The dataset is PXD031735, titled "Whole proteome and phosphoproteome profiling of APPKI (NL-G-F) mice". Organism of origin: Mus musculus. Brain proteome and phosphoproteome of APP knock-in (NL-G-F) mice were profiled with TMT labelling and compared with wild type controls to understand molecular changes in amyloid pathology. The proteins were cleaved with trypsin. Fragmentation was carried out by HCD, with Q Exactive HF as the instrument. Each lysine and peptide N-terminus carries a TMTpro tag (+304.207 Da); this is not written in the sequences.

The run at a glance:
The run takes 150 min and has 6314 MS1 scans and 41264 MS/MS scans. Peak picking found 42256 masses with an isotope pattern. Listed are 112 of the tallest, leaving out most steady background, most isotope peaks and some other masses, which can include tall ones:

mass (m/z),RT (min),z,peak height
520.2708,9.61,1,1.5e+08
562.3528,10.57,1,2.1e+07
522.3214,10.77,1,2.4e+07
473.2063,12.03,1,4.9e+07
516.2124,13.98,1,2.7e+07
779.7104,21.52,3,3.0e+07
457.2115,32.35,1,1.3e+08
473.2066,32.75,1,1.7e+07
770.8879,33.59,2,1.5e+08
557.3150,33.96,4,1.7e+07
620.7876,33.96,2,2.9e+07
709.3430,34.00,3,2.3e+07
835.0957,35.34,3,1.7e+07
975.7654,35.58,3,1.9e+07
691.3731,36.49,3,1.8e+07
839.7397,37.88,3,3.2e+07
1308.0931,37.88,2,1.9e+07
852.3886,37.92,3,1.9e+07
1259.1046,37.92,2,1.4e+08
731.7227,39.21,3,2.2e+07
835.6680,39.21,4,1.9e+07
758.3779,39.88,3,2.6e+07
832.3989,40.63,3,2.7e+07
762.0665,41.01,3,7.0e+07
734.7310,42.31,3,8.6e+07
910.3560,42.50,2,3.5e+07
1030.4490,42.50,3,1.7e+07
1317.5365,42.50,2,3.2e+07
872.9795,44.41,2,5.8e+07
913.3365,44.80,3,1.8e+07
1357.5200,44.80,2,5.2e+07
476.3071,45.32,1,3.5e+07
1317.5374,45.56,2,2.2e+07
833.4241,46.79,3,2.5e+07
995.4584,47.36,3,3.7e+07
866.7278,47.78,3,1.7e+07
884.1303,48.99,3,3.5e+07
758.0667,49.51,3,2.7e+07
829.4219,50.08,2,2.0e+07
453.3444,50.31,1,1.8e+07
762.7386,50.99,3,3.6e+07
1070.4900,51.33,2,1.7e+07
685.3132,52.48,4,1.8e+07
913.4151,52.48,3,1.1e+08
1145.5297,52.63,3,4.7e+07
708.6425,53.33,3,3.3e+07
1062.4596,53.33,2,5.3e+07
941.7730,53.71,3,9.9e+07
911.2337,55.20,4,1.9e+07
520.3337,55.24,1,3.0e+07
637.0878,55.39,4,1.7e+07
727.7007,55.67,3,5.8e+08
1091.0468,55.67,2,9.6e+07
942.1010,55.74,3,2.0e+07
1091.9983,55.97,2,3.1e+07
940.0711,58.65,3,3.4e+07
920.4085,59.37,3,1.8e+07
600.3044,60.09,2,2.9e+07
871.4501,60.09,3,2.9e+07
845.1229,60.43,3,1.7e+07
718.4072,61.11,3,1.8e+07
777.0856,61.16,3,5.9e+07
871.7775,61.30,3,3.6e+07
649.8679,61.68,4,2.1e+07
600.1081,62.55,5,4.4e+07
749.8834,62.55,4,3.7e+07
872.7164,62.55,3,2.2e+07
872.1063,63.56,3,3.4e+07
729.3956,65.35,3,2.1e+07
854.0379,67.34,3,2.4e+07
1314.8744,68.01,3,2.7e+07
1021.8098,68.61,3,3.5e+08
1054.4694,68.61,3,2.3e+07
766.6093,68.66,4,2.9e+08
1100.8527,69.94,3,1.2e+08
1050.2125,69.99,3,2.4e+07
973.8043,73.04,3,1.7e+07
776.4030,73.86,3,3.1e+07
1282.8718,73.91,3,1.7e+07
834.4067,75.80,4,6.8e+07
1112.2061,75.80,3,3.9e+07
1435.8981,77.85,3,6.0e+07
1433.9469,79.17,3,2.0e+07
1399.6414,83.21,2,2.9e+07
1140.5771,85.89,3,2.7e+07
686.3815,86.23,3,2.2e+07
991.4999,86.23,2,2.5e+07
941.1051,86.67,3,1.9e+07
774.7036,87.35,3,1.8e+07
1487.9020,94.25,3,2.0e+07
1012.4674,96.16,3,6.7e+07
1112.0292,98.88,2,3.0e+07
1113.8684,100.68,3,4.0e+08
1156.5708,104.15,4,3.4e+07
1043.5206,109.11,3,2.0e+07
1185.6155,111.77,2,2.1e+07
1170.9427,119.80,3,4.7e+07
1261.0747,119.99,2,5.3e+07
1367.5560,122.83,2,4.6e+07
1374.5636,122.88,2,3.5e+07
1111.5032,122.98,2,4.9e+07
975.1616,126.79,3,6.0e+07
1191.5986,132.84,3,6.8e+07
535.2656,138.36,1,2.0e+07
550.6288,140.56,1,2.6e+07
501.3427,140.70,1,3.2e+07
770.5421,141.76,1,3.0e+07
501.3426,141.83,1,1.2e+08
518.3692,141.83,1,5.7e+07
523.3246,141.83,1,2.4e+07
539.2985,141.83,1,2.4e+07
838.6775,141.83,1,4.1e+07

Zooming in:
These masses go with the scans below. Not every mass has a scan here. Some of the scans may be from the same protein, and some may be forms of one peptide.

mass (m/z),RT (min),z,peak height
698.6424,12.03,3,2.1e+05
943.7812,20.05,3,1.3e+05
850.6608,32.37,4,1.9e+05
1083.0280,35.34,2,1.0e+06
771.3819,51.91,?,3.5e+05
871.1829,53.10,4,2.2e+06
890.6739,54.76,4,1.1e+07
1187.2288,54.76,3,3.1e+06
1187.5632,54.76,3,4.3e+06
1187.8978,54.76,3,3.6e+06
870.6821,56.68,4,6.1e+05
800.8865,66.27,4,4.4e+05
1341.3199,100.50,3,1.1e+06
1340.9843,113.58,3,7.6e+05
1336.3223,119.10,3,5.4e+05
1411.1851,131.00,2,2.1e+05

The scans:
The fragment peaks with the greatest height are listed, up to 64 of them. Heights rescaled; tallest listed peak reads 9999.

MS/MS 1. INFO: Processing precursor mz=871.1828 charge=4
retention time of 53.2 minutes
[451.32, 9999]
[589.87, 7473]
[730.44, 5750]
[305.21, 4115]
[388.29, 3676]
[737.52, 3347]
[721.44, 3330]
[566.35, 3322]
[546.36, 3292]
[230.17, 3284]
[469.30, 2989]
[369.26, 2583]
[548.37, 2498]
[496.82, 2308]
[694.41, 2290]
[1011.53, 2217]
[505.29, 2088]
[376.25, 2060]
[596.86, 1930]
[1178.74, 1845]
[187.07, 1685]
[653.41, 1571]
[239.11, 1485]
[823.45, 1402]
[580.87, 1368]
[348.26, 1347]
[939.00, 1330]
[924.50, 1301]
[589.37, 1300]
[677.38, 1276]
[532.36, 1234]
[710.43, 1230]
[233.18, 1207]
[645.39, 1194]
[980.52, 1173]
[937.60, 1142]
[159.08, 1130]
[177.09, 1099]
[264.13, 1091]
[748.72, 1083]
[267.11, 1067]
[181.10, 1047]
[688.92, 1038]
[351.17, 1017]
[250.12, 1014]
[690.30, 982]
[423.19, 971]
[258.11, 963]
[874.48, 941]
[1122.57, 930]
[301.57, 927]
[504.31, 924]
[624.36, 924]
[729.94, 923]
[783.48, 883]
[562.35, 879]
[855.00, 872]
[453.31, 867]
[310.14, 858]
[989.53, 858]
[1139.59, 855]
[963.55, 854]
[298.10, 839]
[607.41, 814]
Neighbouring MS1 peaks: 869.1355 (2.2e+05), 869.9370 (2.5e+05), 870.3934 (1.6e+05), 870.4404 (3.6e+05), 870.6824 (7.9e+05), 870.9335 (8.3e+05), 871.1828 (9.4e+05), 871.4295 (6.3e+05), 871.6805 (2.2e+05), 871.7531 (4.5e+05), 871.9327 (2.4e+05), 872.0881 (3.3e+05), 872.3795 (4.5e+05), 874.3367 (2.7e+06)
Candidate: AEKPSALNSEEET(ph)HEQSTEQDK at M+2 [50%] or AEKPSALNS(ph)EEETHEQSTEQDK at M+2 [45%]
Too few site-determining ions to place the modification firmly.
Source protein: SPARC-like protein 1 (Sparcl1, P70663)
Explained peaks (best match): 451.32 [y1] | 305.21 [tag ion] | 566.35 [y2] | 469.30 [b3 2+] | 694.41 [y3] | 1011.53 [y6] | 505.29 [b2] | 376.25 [b1] | 596.86 [b6 2+] | 653.41 [b7 2+] | 823.45 [y4] | 348.26 [a1] | 924.50 [y5] | 677.38 [y3-NH3] | 710.43 [b8 2+] | 937.60 [b3] | 1122.57 [y7-NH3] | 1139.59 [y7]

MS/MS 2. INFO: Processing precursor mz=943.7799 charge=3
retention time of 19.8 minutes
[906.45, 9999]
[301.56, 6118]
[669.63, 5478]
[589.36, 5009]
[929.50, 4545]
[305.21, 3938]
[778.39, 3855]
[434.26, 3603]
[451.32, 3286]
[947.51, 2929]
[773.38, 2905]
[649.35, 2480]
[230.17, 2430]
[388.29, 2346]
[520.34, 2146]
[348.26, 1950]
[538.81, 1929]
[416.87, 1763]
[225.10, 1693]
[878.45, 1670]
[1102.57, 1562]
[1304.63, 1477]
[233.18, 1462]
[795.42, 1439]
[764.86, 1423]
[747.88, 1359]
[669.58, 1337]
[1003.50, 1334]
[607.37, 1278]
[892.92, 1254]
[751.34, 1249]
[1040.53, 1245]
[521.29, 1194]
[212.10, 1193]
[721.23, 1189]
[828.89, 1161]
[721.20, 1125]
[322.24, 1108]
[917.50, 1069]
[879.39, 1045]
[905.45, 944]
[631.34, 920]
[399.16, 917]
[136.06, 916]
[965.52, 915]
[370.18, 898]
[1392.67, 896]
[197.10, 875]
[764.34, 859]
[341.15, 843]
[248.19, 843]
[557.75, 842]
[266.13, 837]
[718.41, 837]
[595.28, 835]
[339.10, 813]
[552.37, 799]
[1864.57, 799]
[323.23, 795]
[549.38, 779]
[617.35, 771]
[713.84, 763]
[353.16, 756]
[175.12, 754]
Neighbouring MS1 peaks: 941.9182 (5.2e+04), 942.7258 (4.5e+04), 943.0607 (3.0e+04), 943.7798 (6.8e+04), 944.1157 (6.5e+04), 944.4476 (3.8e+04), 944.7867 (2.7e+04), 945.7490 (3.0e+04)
Candidate: ESQEQPVSDSHQQPNESS(ph)K [90%] or ESQEQPVSDSHQQPNES(ph)SK [5%]
Too few site-determining ions to place the modification firmly.
Source protein: SPARC-like protein 1 (Sparcl1, P70663)
Explained peaks (best match): 906.45 [b5] | 305.21 [tag ion] | 778.39 [b4] | 434.26 [b1] | 451.32 [y1] | 947.51 [y6-H3PO4] | 649.35 [b3] | 520.34 [y2-H3PO4] | 878.45 [a5] | 1102.57 [b7] | 1304.63 [b9] | 764.86 [b11 2+] | 1003.50 [b6] | 607.37 [y3-H3PO4] | 892.92 [b13 2+] | 521.29 [b2] | 828.89 [b12 2+] | 631.34 [b3-H2O] | 341.15 [internal-PNE] | 353.16 [internal-SHQ]

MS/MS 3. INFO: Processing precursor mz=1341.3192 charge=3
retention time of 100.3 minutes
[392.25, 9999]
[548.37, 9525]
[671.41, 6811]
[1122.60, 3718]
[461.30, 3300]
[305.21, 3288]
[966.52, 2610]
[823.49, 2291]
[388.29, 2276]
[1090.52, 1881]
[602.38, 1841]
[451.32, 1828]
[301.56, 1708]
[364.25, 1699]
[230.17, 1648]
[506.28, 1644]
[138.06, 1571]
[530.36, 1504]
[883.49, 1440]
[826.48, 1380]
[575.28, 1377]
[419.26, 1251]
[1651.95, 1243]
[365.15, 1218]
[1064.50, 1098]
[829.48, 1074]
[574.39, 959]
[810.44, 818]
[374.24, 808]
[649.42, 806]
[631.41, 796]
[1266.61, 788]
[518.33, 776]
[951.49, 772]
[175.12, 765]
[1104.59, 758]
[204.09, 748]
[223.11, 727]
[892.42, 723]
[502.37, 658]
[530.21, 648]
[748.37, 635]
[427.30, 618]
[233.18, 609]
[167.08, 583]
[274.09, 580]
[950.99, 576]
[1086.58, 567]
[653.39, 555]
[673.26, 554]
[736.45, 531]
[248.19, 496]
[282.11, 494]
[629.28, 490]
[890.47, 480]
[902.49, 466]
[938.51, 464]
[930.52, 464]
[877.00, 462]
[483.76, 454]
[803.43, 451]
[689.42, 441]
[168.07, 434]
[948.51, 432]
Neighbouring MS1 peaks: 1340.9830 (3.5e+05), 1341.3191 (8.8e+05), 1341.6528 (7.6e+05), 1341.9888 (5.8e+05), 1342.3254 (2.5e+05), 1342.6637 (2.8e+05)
Candidate: NVGNNSFNDIM(ox)EANLPS(ph)PSPKPTPSSDMTVR at M+1 [75%] or NVGNNSFNDIM(ox)EANLPSPS(ph)PKPTPSSDMTVR at M+1 [10%]
Too few site-determining ions to place the modification firmly.
Source protein: Arf-GAP with SH3 domain, ANK repeat and PH domain-containing protein 1 (Asap1, Q9QWY8)
Explained peaks (best match): 305.21 [tag ion] | 1090.52 [y10] | 506.28 [y4] | 419.26 [b1] | 810.44 [y12 2+] | 1266.61 [b9] | 518.33 [b2] | 175.12 [y1] | 892.42 [y8] | 890.47 [b6] | 902.49 [y14 2+] | 803.43 [b5]

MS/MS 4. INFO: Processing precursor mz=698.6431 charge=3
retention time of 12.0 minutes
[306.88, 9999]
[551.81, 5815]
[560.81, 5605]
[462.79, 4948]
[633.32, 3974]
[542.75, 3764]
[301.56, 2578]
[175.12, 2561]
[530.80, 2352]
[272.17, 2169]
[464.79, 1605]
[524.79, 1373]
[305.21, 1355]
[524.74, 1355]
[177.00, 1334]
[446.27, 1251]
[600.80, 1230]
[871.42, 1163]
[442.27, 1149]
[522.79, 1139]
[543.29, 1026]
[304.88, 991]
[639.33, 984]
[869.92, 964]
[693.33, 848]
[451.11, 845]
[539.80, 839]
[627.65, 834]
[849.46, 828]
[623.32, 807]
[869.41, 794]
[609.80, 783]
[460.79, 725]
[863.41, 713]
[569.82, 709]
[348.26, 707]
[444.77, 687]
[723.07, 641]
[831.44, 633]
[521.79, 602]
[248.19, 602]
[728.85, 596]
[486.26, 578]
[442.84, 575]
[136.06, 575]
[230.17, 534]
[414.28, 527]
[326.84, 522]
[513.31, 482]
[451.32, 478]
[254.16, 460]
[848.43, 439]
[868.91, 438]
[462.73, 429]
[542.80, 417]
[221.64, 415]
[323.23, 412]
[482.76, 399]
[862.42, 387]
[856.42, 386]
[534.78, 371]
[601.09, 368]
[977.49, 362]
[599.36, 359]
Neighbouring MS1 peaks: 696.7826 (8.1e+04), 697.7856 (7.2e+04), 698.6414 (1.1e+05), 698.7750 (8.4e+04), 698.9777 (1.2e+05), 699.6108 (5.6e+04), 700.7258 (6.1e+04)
Candidate: HAS(ph)GSGGSGGGS(ph)REGTLR [55%] or HASGS(ph)GGSGGGS(ph)REGTLR [15%] or HASGSGGS(ph)GGGS(ph)REGTLR [5%]
Too few site-determining ions to place the modification firmly.
Source protein: Coiled-coil domain-containing protein 85A (Ccdc85a, Q5SP85), if the peptide is right
Explained peaks (best match): 175.12 [y1] | 305.21 [tag ion] | 446.27 [y4] | 442.27 [b1] | 486.26 [y10-H3PO4 2+] | 414.28 [a1] | 513.31 [b2] | 221.64 [b1 2+]

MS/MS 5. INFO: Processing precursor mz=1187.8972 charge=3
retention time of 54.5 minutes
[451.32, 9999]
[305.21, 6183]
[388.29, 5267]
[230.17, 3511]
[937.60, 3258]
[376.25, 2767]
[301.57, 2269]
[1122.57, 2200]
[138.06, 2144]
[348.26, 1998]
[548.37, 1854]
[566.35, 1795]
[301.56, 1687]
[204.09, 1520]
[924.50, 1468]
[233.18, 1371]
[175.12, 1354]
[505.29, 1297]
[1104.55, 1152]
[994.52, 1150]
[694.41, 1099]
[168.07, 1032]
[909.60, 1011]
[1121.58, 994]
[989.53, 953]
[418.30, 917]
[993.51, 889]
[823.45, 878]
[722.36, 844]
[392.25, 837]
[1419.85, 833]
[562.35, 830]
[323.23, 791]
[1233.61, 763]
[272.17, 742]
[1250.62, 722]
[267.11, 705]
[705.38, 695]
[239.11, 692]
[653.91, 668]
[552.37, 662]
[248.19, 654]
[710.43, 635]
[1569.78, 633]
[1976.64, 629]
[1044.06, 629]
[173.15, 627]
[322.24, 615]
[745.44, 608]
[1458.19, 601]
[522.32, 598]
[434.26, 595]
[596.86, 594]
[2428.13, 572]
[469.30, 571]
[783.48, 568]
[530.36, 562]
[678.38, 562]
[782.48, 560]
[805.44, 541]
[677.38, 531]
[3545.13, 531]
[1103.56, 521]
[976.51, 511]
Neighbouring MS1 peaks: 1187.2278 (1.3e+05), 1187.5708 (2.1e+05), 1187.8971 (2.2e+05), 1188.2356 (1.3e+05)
Candidate: AEKPSALNS(ph)EEETHEQS(ph)TEQDK at M+2 [50%] or AEKPSALNSEEET(ph)HEQS(ph)TEQDK at M+2 [45%]
Too few site-determining ions to place the modification firmly.
Source protein: SPARC-like protein 1 (Sparcl1, P70663)
Explained peaks (best match): 451.32 [y1] | 305.21 [tag ion] | 937.60 [b3] | 376.25 [b1] | 1122.57 [y7-H3PO4 M+1] | 348.26 [a1] | 566.35 [y2] | 924.50 [y5] | 505.29 [b2] | 994.52 [y6-H3PO4 M+1] | 694.41 [y3] | 909.60 [a3] | 1121.58 [y7-H3PO4] | 993.51 [y6-H3PO4] | 823.45 [y4] | 1419.85 [b8] | 1250.62 [y8-H3PO4] | 710.43 [b8 2+] | 596.86 [b6 2+] | 469.30 [b3 2+] | 678.38 [y3-NH3 M+1] | 805.44 [y4-H2O] | 677.38 [y3-NH3]

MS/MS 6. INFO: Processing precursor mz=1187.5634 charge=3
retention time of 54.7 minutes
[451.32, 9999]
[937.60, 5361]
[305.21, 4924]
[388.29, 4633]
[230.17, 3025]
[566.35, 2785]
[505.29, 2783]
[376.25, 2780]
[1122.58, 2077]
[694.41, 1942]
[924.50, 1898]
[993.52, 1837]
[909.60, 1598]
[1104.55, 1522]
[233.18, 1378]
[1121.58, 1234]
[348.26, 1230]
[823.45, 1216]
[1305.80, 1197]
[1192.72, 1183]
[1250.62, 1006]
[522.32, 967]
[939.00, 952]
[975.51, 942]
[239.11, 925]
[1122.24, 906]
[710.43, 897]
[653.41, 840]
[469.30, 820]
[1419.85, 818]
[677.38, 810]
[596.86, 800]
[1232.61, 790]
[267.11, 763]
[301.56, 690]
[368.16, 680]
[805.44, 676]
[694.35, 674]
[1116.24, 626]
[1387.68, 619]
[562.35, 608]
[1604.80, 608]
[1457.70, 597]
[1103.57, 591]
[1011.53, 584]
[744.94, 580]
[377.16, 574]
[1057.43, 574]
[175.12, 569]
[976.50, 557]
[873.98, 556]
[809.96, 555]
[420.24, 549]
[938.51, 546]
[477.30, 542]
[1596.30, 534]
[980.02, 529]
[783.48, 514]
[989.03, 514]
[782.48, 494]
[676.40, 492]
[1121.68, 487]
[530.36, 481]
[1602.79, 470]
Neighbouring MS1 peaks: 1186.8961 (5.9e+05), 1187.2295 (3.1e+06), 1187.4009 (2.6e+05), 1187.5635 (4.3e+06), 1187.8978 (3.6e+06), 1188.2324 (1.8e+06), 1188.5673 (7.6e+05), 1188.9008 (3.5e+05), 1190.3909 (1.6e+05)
Candidate: AEKPSALNS(ph)EEETHEQS(ph)TEQDK at M+1 [95%]
Source protein: SPARC-like protein 1 (Sparcl1, P70663)
Explained peaks: 451.32 [y1] | 937.60 [b3] | 305.21 [tag ion] | 566.35 [y2] | 505.29 [b2] | 376.25 [b1] | 1122.58 [y7-H3PO4 M+1] | 694.41 [y3] | 924.50 [y5] | 993.52 [y6-H3PO4] | 909.60 [a3] | 1121.58 [y7-H3PO4] | 348.26 [a1] | 823.45 [y4] | 1305.80 [b7] | 1192.72 [b6] | 1250.62 [y8-H3PO4] | 939.00 [b12-H3PO4 2+ M+1] | 239.11 [internal-TH] | 710.43 [b8 2+] | 653.41 [b7 2+] | 469.30 [b3 2+] | 1419.85 [b8] | 677.38 [y3-NH3] | 596.86 [b6 2+] | 267.11 [internal-HE] | 368.16 [internal-ETH] | 805.44 [y4-H2O] | 694.35 [y9-H3PO4 2+] | 1387.68 [y9-H3PO4] | 562.35 [internal-EK] | 744.94 [b9-H3PO4 2+] | 873.98 [b11-H3PO4 2+] | 938.51 [b12-H3PO4 2+] | 477.30 [a2] | 989.03 [b13-H3PO4 2+] | 676.40 [y3-H2O] | 1121.68 [b5] | 530.36 [internal-KP]

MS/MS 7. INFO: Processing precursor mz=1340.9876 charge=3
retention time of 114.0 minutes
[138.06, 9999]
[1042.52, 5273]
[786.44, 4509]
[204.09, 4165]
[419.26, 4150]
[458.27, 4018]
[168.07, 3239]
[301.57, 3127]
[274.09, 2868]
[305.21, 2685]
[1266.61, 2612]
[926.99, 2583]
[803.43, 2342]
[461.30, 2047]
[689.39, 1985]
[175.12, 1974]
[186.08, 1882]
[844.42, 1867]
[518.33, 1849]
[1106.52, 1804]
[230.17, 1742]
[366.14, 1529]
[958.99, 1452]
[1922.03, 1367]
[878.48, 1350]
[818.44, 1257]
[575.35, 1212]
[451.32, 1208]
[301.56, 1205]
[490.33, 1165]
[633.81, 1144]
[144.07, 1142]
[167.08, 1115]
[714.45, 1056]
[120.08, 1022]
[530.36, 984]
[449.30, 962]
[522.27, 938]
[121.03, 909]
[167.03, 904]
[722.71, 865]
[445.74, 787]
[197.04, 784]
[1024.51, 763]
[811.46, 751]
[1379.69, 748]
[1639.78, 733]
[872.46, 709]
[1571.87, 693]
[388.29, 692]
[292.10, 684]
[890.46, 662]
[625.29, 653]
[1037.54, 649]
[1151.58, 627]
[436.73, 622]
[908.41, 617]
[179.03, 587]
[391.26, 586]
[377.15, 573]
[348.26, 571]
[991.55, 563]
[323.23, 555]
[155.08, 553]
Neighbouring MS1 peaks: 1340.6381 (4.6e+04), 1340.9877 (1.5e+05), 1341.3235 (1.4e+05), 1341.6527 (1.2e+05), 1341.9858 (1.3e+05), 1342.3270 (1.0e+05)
Candidate: NVGNNSFNDIMEANLPSPS(ph)PKPTPSSDM(ox)TVR [65%] or NVGNNSFNDIMEANLPS(ph)PSPKPTPSSDM(ox)TVR [30%]
Too few site-determining ions to place the modification firmly.
Source protein: Arf-GAP with SH3 domain, ANK repeat and PH domain-containing protein 1 (Asap1, Q9QWY8)
Explained peaks (best match): 1042.52 [y10-CH4SO] | 786.44 [y12-CH4SO 2+] | 419.26 [b1] | 458.27 [y4-CH4SO] | 305.21 [tag ion] | 1266.61 [b9] | 803.43 [b5] | 689.39 [b4] | 175.12 [y1] | 844.42 [y8-CH4SO] | 518.33 [b2] | 1106.52 [y10] | 818.44 [y12 2+] | 575.35 [b3] | 490.33 [a2] | 120.08 [F immonium] | 522.27 [y4] | 1379.69 [b10] | 1639.78 [b12] | 872.46 [b6-H2O] | 1571.87 [y12-CH4SO] | 890.46 [b6] | 1037.54 [b7] | 1151.58 [b8] | 908.41 [y8] | 391.26 [a1] | 377.15 [internal-FND]

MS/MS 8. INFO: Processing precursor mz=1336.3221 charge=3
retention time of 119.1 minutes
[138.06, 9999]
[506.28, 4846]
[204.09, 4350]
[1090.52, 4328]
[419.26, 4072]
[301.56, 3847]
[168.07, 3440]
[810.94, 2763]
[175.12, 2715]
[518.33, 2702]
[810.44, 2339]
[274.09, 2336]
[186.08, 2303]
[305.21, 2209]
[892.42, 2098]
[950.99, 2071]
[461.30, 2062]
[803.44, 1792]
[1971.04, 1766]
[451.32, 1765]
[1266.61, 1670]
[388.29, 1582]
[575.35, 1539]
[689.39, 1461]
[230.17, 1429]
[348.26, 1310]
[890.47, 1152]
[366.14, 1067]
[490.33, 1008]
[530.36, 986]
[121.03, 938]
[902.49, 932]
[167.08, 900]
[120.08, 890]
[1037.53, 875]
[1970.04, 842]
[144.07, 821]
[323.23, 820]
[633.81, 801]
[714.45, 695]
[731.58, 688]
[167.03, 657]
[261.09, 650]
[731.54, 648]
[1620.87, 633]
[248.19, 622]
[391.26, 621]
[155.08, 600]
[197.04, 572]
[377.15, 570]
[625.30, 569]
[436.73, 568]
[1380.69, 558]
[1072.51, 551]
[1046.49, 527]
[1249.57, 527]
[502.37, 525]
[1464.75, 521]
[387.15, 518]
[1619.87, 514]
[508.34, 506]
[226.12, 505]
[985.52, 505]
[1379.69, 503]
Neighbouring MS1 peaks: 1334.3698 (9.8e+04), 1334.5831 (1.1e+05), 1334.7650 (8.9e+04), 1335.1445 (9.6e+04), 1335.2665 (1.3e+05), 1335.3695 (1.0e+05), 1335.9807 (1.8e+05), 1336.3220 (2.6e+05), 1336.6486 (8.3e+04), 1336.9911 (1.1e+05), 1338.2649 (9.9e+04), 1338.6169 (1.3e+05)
Candidate: NVGNNSFNDIMEANLPS(ph)PSPKPTPSSDMTVR at M+2 [80%] or NVGNNSFNDIMEANLPSPS(ph)PKPTPSSDMTVR at M+2 [20%]
Too few site-determining ions to place the modification firmly.
Source protein: Arf-GAP with SH3 domain, ANK repeat and PH domain-containing protein 1 (Asap1, Q9QWY8)
Explained peaks (best match): 506.28 [y4] | 1090.52 [y10] | 419.26 [b1] | 810.94 [y12 2+ M+1] | 175.12 [y1] | 518.33 [b2] | 810.44 [y12 2+] | 305.21 [tag ion] | 892.42 [y8] | 803.44 [b5] | 1971.04 [y16-H3PO4 M+1] | 1266.61 [b9] | 575.35 [b3] | 689.39 [b4] | 890.47 [b6] | 490.33 [a2] | 902.49 [y14 2+] | 120.08 [F immonium] | 1037.53 [b7] | 1970.04 [y16-H3PO4] | 714.45 [internal-PSPK] | 1620.87 [y12 M+1] | 391.26 [a1] | 377.15 [internal-FND] | 1380.69 [b10 M+1] | 1072.51 [y10-H2O] | 1249.57 [b9-NH3] | 387.15 [internal-PSSD] | 1619.87 [y12] | 985.52 [y16-H3PO4 2+] | 1379.69 [b10]

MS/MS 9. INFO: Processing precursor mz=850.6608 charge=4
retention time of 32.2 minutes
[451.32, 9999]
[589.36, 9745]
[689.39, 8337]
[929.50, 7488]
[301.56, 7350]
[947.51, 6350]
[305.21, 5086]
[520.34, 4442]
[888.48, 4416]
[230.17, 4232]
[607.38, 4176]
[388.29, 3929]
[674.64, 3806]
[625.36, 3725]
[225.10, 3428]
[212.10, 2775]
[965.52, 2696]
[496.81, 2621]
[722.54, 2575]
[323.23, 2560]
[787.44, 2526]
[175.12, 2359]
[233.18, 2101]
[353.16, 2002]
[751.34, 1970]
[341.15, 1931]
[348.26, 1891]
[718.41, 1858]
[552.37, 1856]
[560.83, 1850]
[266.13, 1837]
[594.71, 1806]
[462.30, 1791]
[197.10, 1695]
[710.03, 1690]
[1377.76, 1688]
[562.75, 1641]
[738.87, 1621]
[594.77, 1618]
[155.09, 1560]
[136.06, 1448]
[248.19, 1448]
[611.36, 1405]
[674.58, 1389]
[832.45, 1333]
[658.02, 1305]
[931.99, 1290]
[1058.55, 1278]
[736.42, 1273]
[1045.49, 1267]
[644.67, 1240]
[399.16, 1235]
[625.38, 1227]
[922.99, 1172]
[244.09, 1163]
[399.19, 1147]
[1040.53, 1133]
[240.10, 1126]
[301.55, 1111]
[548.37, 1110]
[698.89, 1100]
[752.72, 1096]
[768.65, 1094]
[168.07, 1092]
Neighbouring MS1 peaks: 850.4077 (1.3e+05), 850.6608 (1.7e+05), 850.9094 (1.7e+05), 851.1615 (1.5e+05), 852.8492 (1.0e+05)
Candidate: GKES(ph)QEQPVSDSHQQPNESS(ph)K at M+1 [70%]
Source protein: SPARC-like protein 1 (Sparcl1, P70663), if the peptide is right
Explained peaks: 451.32 [y1] | 689.39 [b7-H3PO4 2+] | 947.51 [y6-H3PO4] | 305.21 [tag ion] | 520.34 [y2-H3PO4] | 888.48 [b11-H3PO4 2+] | 607.38 [y3-H3PO4] | 625.36 [b6-H3PO4 2+] | 496.81 [b4-H3PO4 2+] | 787.44 [b9-H3PO4 2+] | 353.16 [internal-SHQ] | 341.15 [internal-PNE] | 560.83 [b5-H3PO4 2+] | 462.30 [b3 2+] | 1377.76 [b7-H3PO4] | 931.99 [b12-H3PO4 2+] | 736.42 [y4-H3PO4] | 1045.49 [y6] | 399.19 [internal-PVSD]

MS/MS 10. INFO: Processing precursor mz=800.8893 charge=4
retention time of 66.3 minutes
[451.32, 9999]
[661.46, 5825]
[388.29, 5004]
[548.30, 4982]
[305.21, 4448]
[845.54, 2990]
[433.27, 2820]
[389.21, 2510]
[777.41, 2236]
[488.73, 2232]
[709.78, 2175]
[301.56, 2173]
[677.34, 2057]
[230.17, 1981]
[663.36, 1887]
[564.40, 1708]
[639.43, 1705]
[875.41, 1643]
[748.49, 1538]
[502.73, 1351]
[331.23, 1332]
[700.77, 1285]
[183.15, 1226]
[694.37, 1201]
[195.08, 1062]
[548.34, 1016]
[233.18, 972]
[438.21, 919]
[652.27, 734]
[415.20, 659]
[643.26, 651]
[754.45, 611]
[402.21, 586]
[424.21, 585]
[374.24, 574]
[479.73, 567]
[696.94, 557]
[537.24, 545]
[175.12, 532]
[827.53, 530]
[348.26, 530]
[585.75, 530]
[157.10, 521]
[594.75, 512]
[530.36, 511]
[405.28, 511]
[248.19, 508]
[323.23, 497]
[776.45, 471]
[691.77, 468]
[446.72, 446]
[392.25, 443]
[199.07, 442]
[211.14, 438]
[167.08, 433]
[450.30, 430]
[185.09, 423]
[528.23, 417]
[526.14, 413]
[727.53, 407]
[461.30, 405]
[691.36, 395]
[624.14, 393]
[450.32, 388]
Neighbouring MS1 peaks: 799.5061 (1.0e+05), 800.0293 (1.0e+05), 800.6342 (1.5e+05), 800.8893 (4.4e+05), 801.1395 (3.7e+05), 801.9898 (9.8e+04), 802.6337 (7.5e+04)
Candidate: QDEM(ox)DES(ph)DDDLDDKPSPIK [90%]
Source protein: Arf-GAP with SH3 domain, ANK repeat and PH domain-containing protein 1 (Asap1, Q9QWY8)
Explained peaks: 451.32 [y1] | 661.46 [y3] | 548.30 [b2] | 305.21 [tag ion] | 845.54 [y5] | 433.27 [b1] | 677.34 [b3] | 663.36 [internal-DDK] | 564.40 [y2] | 639.43 [y6 2+] | 875.41 [b5-CH4SO] | 748.49 [y4] | 331.23 [y3 2+] | 183.15 [internal-PI-CO] | 548.34 [internal-DK] | 754.45 [y8 2+] | 696.94 [y7 2+] | 827.53 [y5-H2O] | 157.10 [internal-PS-CO] | 530.36 [internal-KP] | 405.28 [a1] | 776.45 [internal-LDDK] | 211.14 [internal-PI] | 167.08 [internal-PS-H2O] | 185.09 [internal-PS]

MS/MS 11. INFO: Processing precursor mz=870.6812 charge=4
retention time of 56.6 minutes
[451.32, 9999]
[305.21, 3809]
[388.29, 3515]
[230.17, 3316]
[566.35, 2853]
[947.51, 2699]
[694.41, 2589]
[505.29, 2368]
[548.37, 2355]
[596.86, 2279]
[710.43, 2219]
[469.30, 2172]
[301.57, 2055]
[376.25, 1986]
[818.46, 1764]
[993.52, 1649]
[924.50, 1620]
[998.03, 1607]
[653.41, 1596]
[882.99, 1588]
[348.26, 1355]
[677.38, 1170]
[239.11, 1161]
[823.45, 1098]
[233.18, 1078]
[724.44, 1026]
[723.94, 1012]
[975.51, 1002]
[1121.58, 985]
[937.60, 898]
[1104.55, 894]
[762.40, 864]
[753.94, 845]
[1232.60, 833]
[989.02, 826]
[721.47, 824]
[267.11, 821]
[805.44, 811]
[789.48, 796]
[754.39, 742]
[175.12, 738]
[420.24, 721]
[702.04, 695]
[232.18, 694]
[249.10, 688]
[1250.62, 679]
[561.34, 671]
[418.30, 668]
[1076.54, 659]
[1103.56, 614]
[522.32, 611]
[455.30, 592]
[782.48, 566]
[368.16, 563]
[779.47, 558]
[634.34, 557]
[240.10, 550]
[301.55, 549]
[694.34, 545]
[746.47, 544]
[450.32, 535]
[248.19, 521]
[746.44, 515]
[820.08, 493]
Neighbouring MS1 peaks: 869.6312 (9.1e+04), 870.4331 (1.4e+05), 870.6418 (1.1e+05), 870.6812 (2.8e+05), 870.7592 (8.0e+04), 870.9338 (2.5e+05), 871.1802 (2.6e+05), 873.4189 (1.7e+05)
Candidate: AEKPSALNSEEETHEQS(ph)TEQDK [95%] or AEKPSALNSEEETHEQST(ph)EQDK [5%]
Too few site-determining ions to place the modification firmly.
Source protein: SPARC-like protein 1 (Sparcl1, P70663)
Explained peaks (best match): 451.32 [y1] | 305.21 [tag ion] | 566.35 [y2] | 947.51 [b12 2+] | 694.41 [y3] | 505.29 [b2] | 596.86 [b6 2+] | 710.43 [b8 2+] | 469.30 [b3 2+] | 376.25 [b1] | 818.46 [b10 2+] | 993.52 [y6-H3PO4] | 924.50 [y5] | 998.03 [b13 2+] | 653.41 [b7 2+] | 882.99 [b11 2+] | 348.26 [a1] | 677.38 [y3-NH3] | 239.11 [internal-TH] | 823.45 [y4] | 1121.58 [y7-H3PO4] | 937.60 [b3] | 753.94 [b9 2+] | 989.02 [b13-H2O 2+] | 267.11 [internal-HE] | 805.44 [y4-H2O] | 754.39 [b15 3+] | 249.10 [internal-HE-H2O] | 1250.62 [y8-H3PO4] | 561.34 [b5 2+] | 368.16 [internal-ETH] | 694.34 [y9-H3PO4 2+] | 746.44 [internal-EKPS]

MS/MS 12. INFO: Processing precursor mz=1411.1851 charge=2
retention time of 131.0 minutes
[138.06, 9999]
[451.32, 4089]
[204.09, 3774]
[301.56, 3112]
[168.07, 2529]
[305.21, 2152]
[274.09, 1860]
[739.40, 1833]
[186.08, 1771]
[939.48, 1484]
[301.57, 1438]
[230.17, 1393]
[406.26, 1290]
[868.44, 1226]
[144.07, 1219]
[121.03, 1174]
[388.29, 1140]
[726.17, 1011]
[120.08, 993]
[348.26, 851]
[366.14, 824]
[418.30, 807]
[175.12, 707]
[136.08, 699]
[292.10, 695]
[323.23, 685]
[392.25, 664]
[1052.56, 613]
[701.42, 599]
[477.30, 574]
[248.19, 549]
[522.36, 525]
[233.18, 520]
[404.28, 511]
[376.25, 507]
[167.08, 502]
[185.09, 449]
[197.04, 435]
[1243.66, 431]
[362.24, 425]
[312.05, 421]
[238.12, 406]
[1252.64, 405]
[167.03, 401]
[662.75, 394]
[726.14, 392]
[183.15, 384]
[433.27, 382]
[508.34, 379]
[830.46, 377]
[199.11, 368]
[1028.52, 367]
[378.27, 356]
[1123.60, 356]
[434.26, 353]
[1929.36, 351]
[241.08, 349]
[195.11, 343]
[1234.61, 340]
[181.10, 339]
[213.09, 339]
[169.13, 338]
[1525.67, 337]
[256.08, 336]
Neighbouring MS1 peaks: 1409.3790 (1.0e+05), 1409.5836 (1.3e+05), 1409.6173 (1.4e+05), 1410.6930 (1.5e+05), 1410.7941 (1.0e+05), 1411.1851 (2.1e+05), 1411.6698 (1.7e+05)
Candidate: TAFDEAIAELDTLS(ph)EESYK at M+1 [70%] or TAFDEAIAELDT(ph)LSEESYK at M+1 [20%]
Too few site-determining ions to place the modification firmly.
Source protein: 14-3-3 protein zeta/delta (Ywhaz, P63101)
Explained peaks (best match): 451.32 [y1] | 305.21 [tag ion] | 739.40 [b4] | 939.48 [b6] | 406.26 [b1] | 868.44 [b5] | 120.08 [F immonium] | 136.08 [Y immonium] | 1052.56 [b7] | 701.42 [y3] | 477.30 [b2] | 1252.64 [b9] | 830.46 [y4] | 1028.52 [y6-H3PO4] | 378.27 [a1] | 1123.60 [b8]

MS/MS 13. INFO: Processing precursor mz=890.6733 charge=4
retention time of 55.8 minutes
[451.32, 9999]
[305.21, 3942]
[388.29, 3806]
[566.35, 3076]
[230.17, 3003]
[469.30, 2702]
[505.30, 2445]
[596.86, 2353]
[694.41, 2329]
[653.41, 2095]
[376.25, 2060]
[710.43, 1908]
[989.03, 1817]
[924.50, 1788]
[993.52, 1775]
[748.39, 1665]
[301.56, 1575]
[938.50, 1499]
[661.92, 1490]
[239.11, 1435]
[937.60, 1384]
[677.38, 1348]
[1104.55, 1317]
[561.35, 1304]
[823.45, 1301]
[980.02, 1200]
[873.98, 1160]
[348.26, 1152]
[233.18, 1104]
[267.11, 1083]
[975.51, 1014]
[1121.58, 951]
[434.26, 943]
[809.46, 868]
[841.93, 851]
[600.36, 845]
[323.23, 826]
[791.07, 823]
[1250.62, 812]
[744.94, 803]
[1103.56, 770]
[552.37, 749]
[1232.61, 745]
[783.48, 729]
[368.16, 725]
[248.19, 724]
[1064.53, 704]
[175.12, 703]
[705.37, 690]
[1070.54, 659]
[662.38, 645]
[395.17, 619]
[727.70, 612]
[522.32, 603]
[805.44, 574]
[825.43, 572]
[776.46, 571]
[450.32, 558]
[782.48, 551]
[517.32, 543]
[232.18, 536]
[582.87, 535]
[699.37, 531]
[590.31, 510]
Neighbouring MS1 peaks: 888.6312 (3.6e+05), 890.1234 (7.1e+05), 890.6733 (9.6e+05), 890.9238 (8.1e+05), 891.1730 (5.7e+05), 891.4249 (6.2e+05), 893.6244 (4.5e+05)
Relative to scan 11, the neutral mass is about 79.97 Da heavier. Shared peaks include scan 11's b6 2+, b7 2+, b8 2+, y1, y2, y3, y4 and y5.
Candidate: AEKPSALNS(ph)EEETHEQS(ph)TEQDK [95%] or AEKPSALNS(ph)EEETHEQST(ph)EQDK [5%]
Too few site-determining ions to place the modification firmly.
Source protein: SPARC-like protein 1 (Sparcl1, P70663)
Explained peaks (best match): 451.32 [y1] | 305.21 [tag ion] | 566.35 [y2] | 469.30 [b3 2+] | 505.30 [b2] | 596.86 [b6 2+] | 694.41 [y3] | 653.41 [b7 2+] | 376.25 [b1] | 710.43 [b8 2+] | 989.03 [b13-H3PO4 2+] | 924.50 [y5] | 993.52 [y6-H3PO4] | 938.50 [b12-H3PO4 2+] | 239.11 [internal-TH] | 937.60 [b3] | 677.38 [y3-NH3] | 561.35 [b5 2+] | 823.45 [y4] | 873.98 [b11-H3PO4 2+] | 348.26 [a1] | 267.11 [internal-HE] | 1121.58 [y7-H3PO4] | 809.46 [b10-H3PO4 2+] | 1250.62 [y8-H3PO4] | 744.94 [b9-H3PO4 2+] | 368.16 [internal-ETH] | 395.17 [internal-HEQ] | 805.44 [y4-H2O]

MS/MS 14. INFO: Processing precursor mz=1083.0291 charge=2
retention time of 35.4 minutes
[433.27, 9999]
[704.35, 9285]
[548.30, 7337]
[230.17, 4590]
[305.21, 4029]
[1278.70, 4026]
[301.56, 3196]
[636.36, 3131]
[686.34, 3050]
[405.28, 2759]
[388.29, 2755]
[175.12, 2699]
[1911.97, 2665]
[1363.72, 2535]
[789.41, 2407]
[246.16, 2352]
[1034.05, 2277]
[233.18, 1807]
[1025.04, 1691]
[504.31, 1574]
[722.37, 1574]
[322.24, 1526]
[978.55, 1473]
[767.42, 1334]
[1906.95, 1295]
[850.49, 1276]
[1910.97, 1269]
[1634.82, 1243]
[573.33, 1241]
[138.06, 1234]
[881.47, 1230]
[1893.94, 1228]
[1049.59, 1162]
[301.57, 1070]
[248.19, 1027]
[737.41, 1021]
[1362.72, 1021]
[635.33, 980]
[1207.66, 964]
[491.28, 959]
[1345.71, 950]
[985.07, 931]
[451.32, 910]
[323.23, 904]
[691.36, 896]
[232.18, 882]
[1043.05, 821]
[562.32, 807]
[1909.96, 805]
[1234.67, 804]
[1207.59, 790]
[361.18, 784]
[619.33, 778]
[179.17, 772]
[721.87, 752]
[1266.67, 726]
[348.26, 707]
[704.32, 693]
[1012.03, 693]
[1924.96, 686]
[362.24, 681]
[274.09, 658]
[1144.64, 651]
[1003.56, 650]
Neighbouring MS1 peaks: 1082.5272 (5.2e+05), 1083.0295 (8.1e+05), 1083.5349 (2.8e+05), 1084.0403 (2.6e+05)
Candidate: QAS(ph)TDAGTAGALTPQHVR [75%] or QAST(ph)DAGTAGALTPQHVR [15%]
Too few site-determining ions to place the modification firmly.
Source protein: Transcriptional coactivator YAP1 (Yap1, P46938)
Explained peaks (best match): 433.27 [b1] | 305.21 [tag ion] | 1278.70 [y13] | 636.36 [y5] | 405.28 [a1] | 175.12 [y1] | 789.41 [b5-H3PO4] | 1034.05 [parent-H3PO4 2+] | 504.31 [b2] | 978.55 [y9] | 850.49 [y7] | 1634.82 [y17-H3PO4] | 573.33 [b3-H3PO4] | 1049.59 [y10] | 737.41 [y6] | 1207.66 [y12] | 619.33 [y5-NH3]

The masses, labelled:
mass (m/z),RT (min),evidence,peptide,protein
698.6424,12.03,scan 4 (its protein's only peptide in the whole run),HAS(ph)GSGGSGGGS(ph)REGTLR (uncertain),"Ccdc85a, if the peptide is right (rests on one peptide)"
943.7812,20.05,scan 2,ESQEQPVSDSHQQPNESS(ph)K (site uncertain),Sparcl1
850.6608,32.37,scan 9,GKES(ph)QEQPVSDSHQQPNESS(ph)K at M+1 (uncertain),"Sparcl1, if the peptide is right"
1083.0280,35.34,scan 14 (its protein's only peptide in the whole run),QAS(ph)TDAGTAGALTPQHVR (site uncertain),Yap1 (rests on one peptide)
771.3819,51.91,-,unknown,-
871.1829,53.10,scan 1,AEKPSALNSEEET(ph)HEQSTEQDK at M+2 (site uncertain),Sparcl1
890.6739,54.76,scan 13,AEKPSALNS(ph)EEETHEQS(ph)TEQDK (site uncertain),Sparcl1
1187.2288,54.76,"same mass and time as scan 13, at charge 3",AEKPSALNS(ph)EEETHEQS(ph)TEQDK (site uncertain),Sparcl1
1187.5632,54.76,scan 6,AEKPSALNS(ph)EEETHEQS(ph)TEQDK at M+1,Sparcl1
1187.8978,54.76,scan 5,AEKPSALNS(ph)EEETHEQS(ph)TEQDK at M+2 (site uncertain),Sparcl1
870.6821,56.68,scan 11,AEKPSALNSEEETHEQS(ph)TEQDK (site uncertain),Sparcl1
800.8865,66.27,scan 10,QDEM(ox)DES(ph)DDDLDDKPSPIK,Asap1
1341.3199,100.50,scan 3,NVGNNSFNDIM(ox)EANLPS(ph)PSPKPTPSSDMTVR at M+1 (site uncertain),Asap1
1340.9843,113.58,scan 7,NVGNNSFNDIMEANLPSPS(ph)PKPTPSSDM(ox)TVR (site uncertain),Asap1
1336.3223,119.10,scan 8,NVGNNSFNDIMEANLPS(ph)PSPKPTPSSDMTVR at M+2 (site uncertain),Asap1
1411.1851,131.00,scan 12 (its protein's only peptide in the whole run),TAFDEAIAELDTLS(ph)EESYK at M+1 (site uncertain),Ywhaz (rests on one peptide)

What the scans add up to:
- Scans 1, 2, 5, 6, 11 and 13: 2 peptides of SPARC-like protein 1 (Sparcl1, P70663). These scans cover residues 62-83 and 154-172 of its 650 residues. Scan 9 may belong here too.
- Scans 3, 7, 8 and 10: 2 peptides of Arf-GAP with SH3 domain, ANK repeat and PH domain-containing protein 1 (Asap1, Q9QWY8). These scans cover residues 524-554 and 726-744 of its 1147 residues.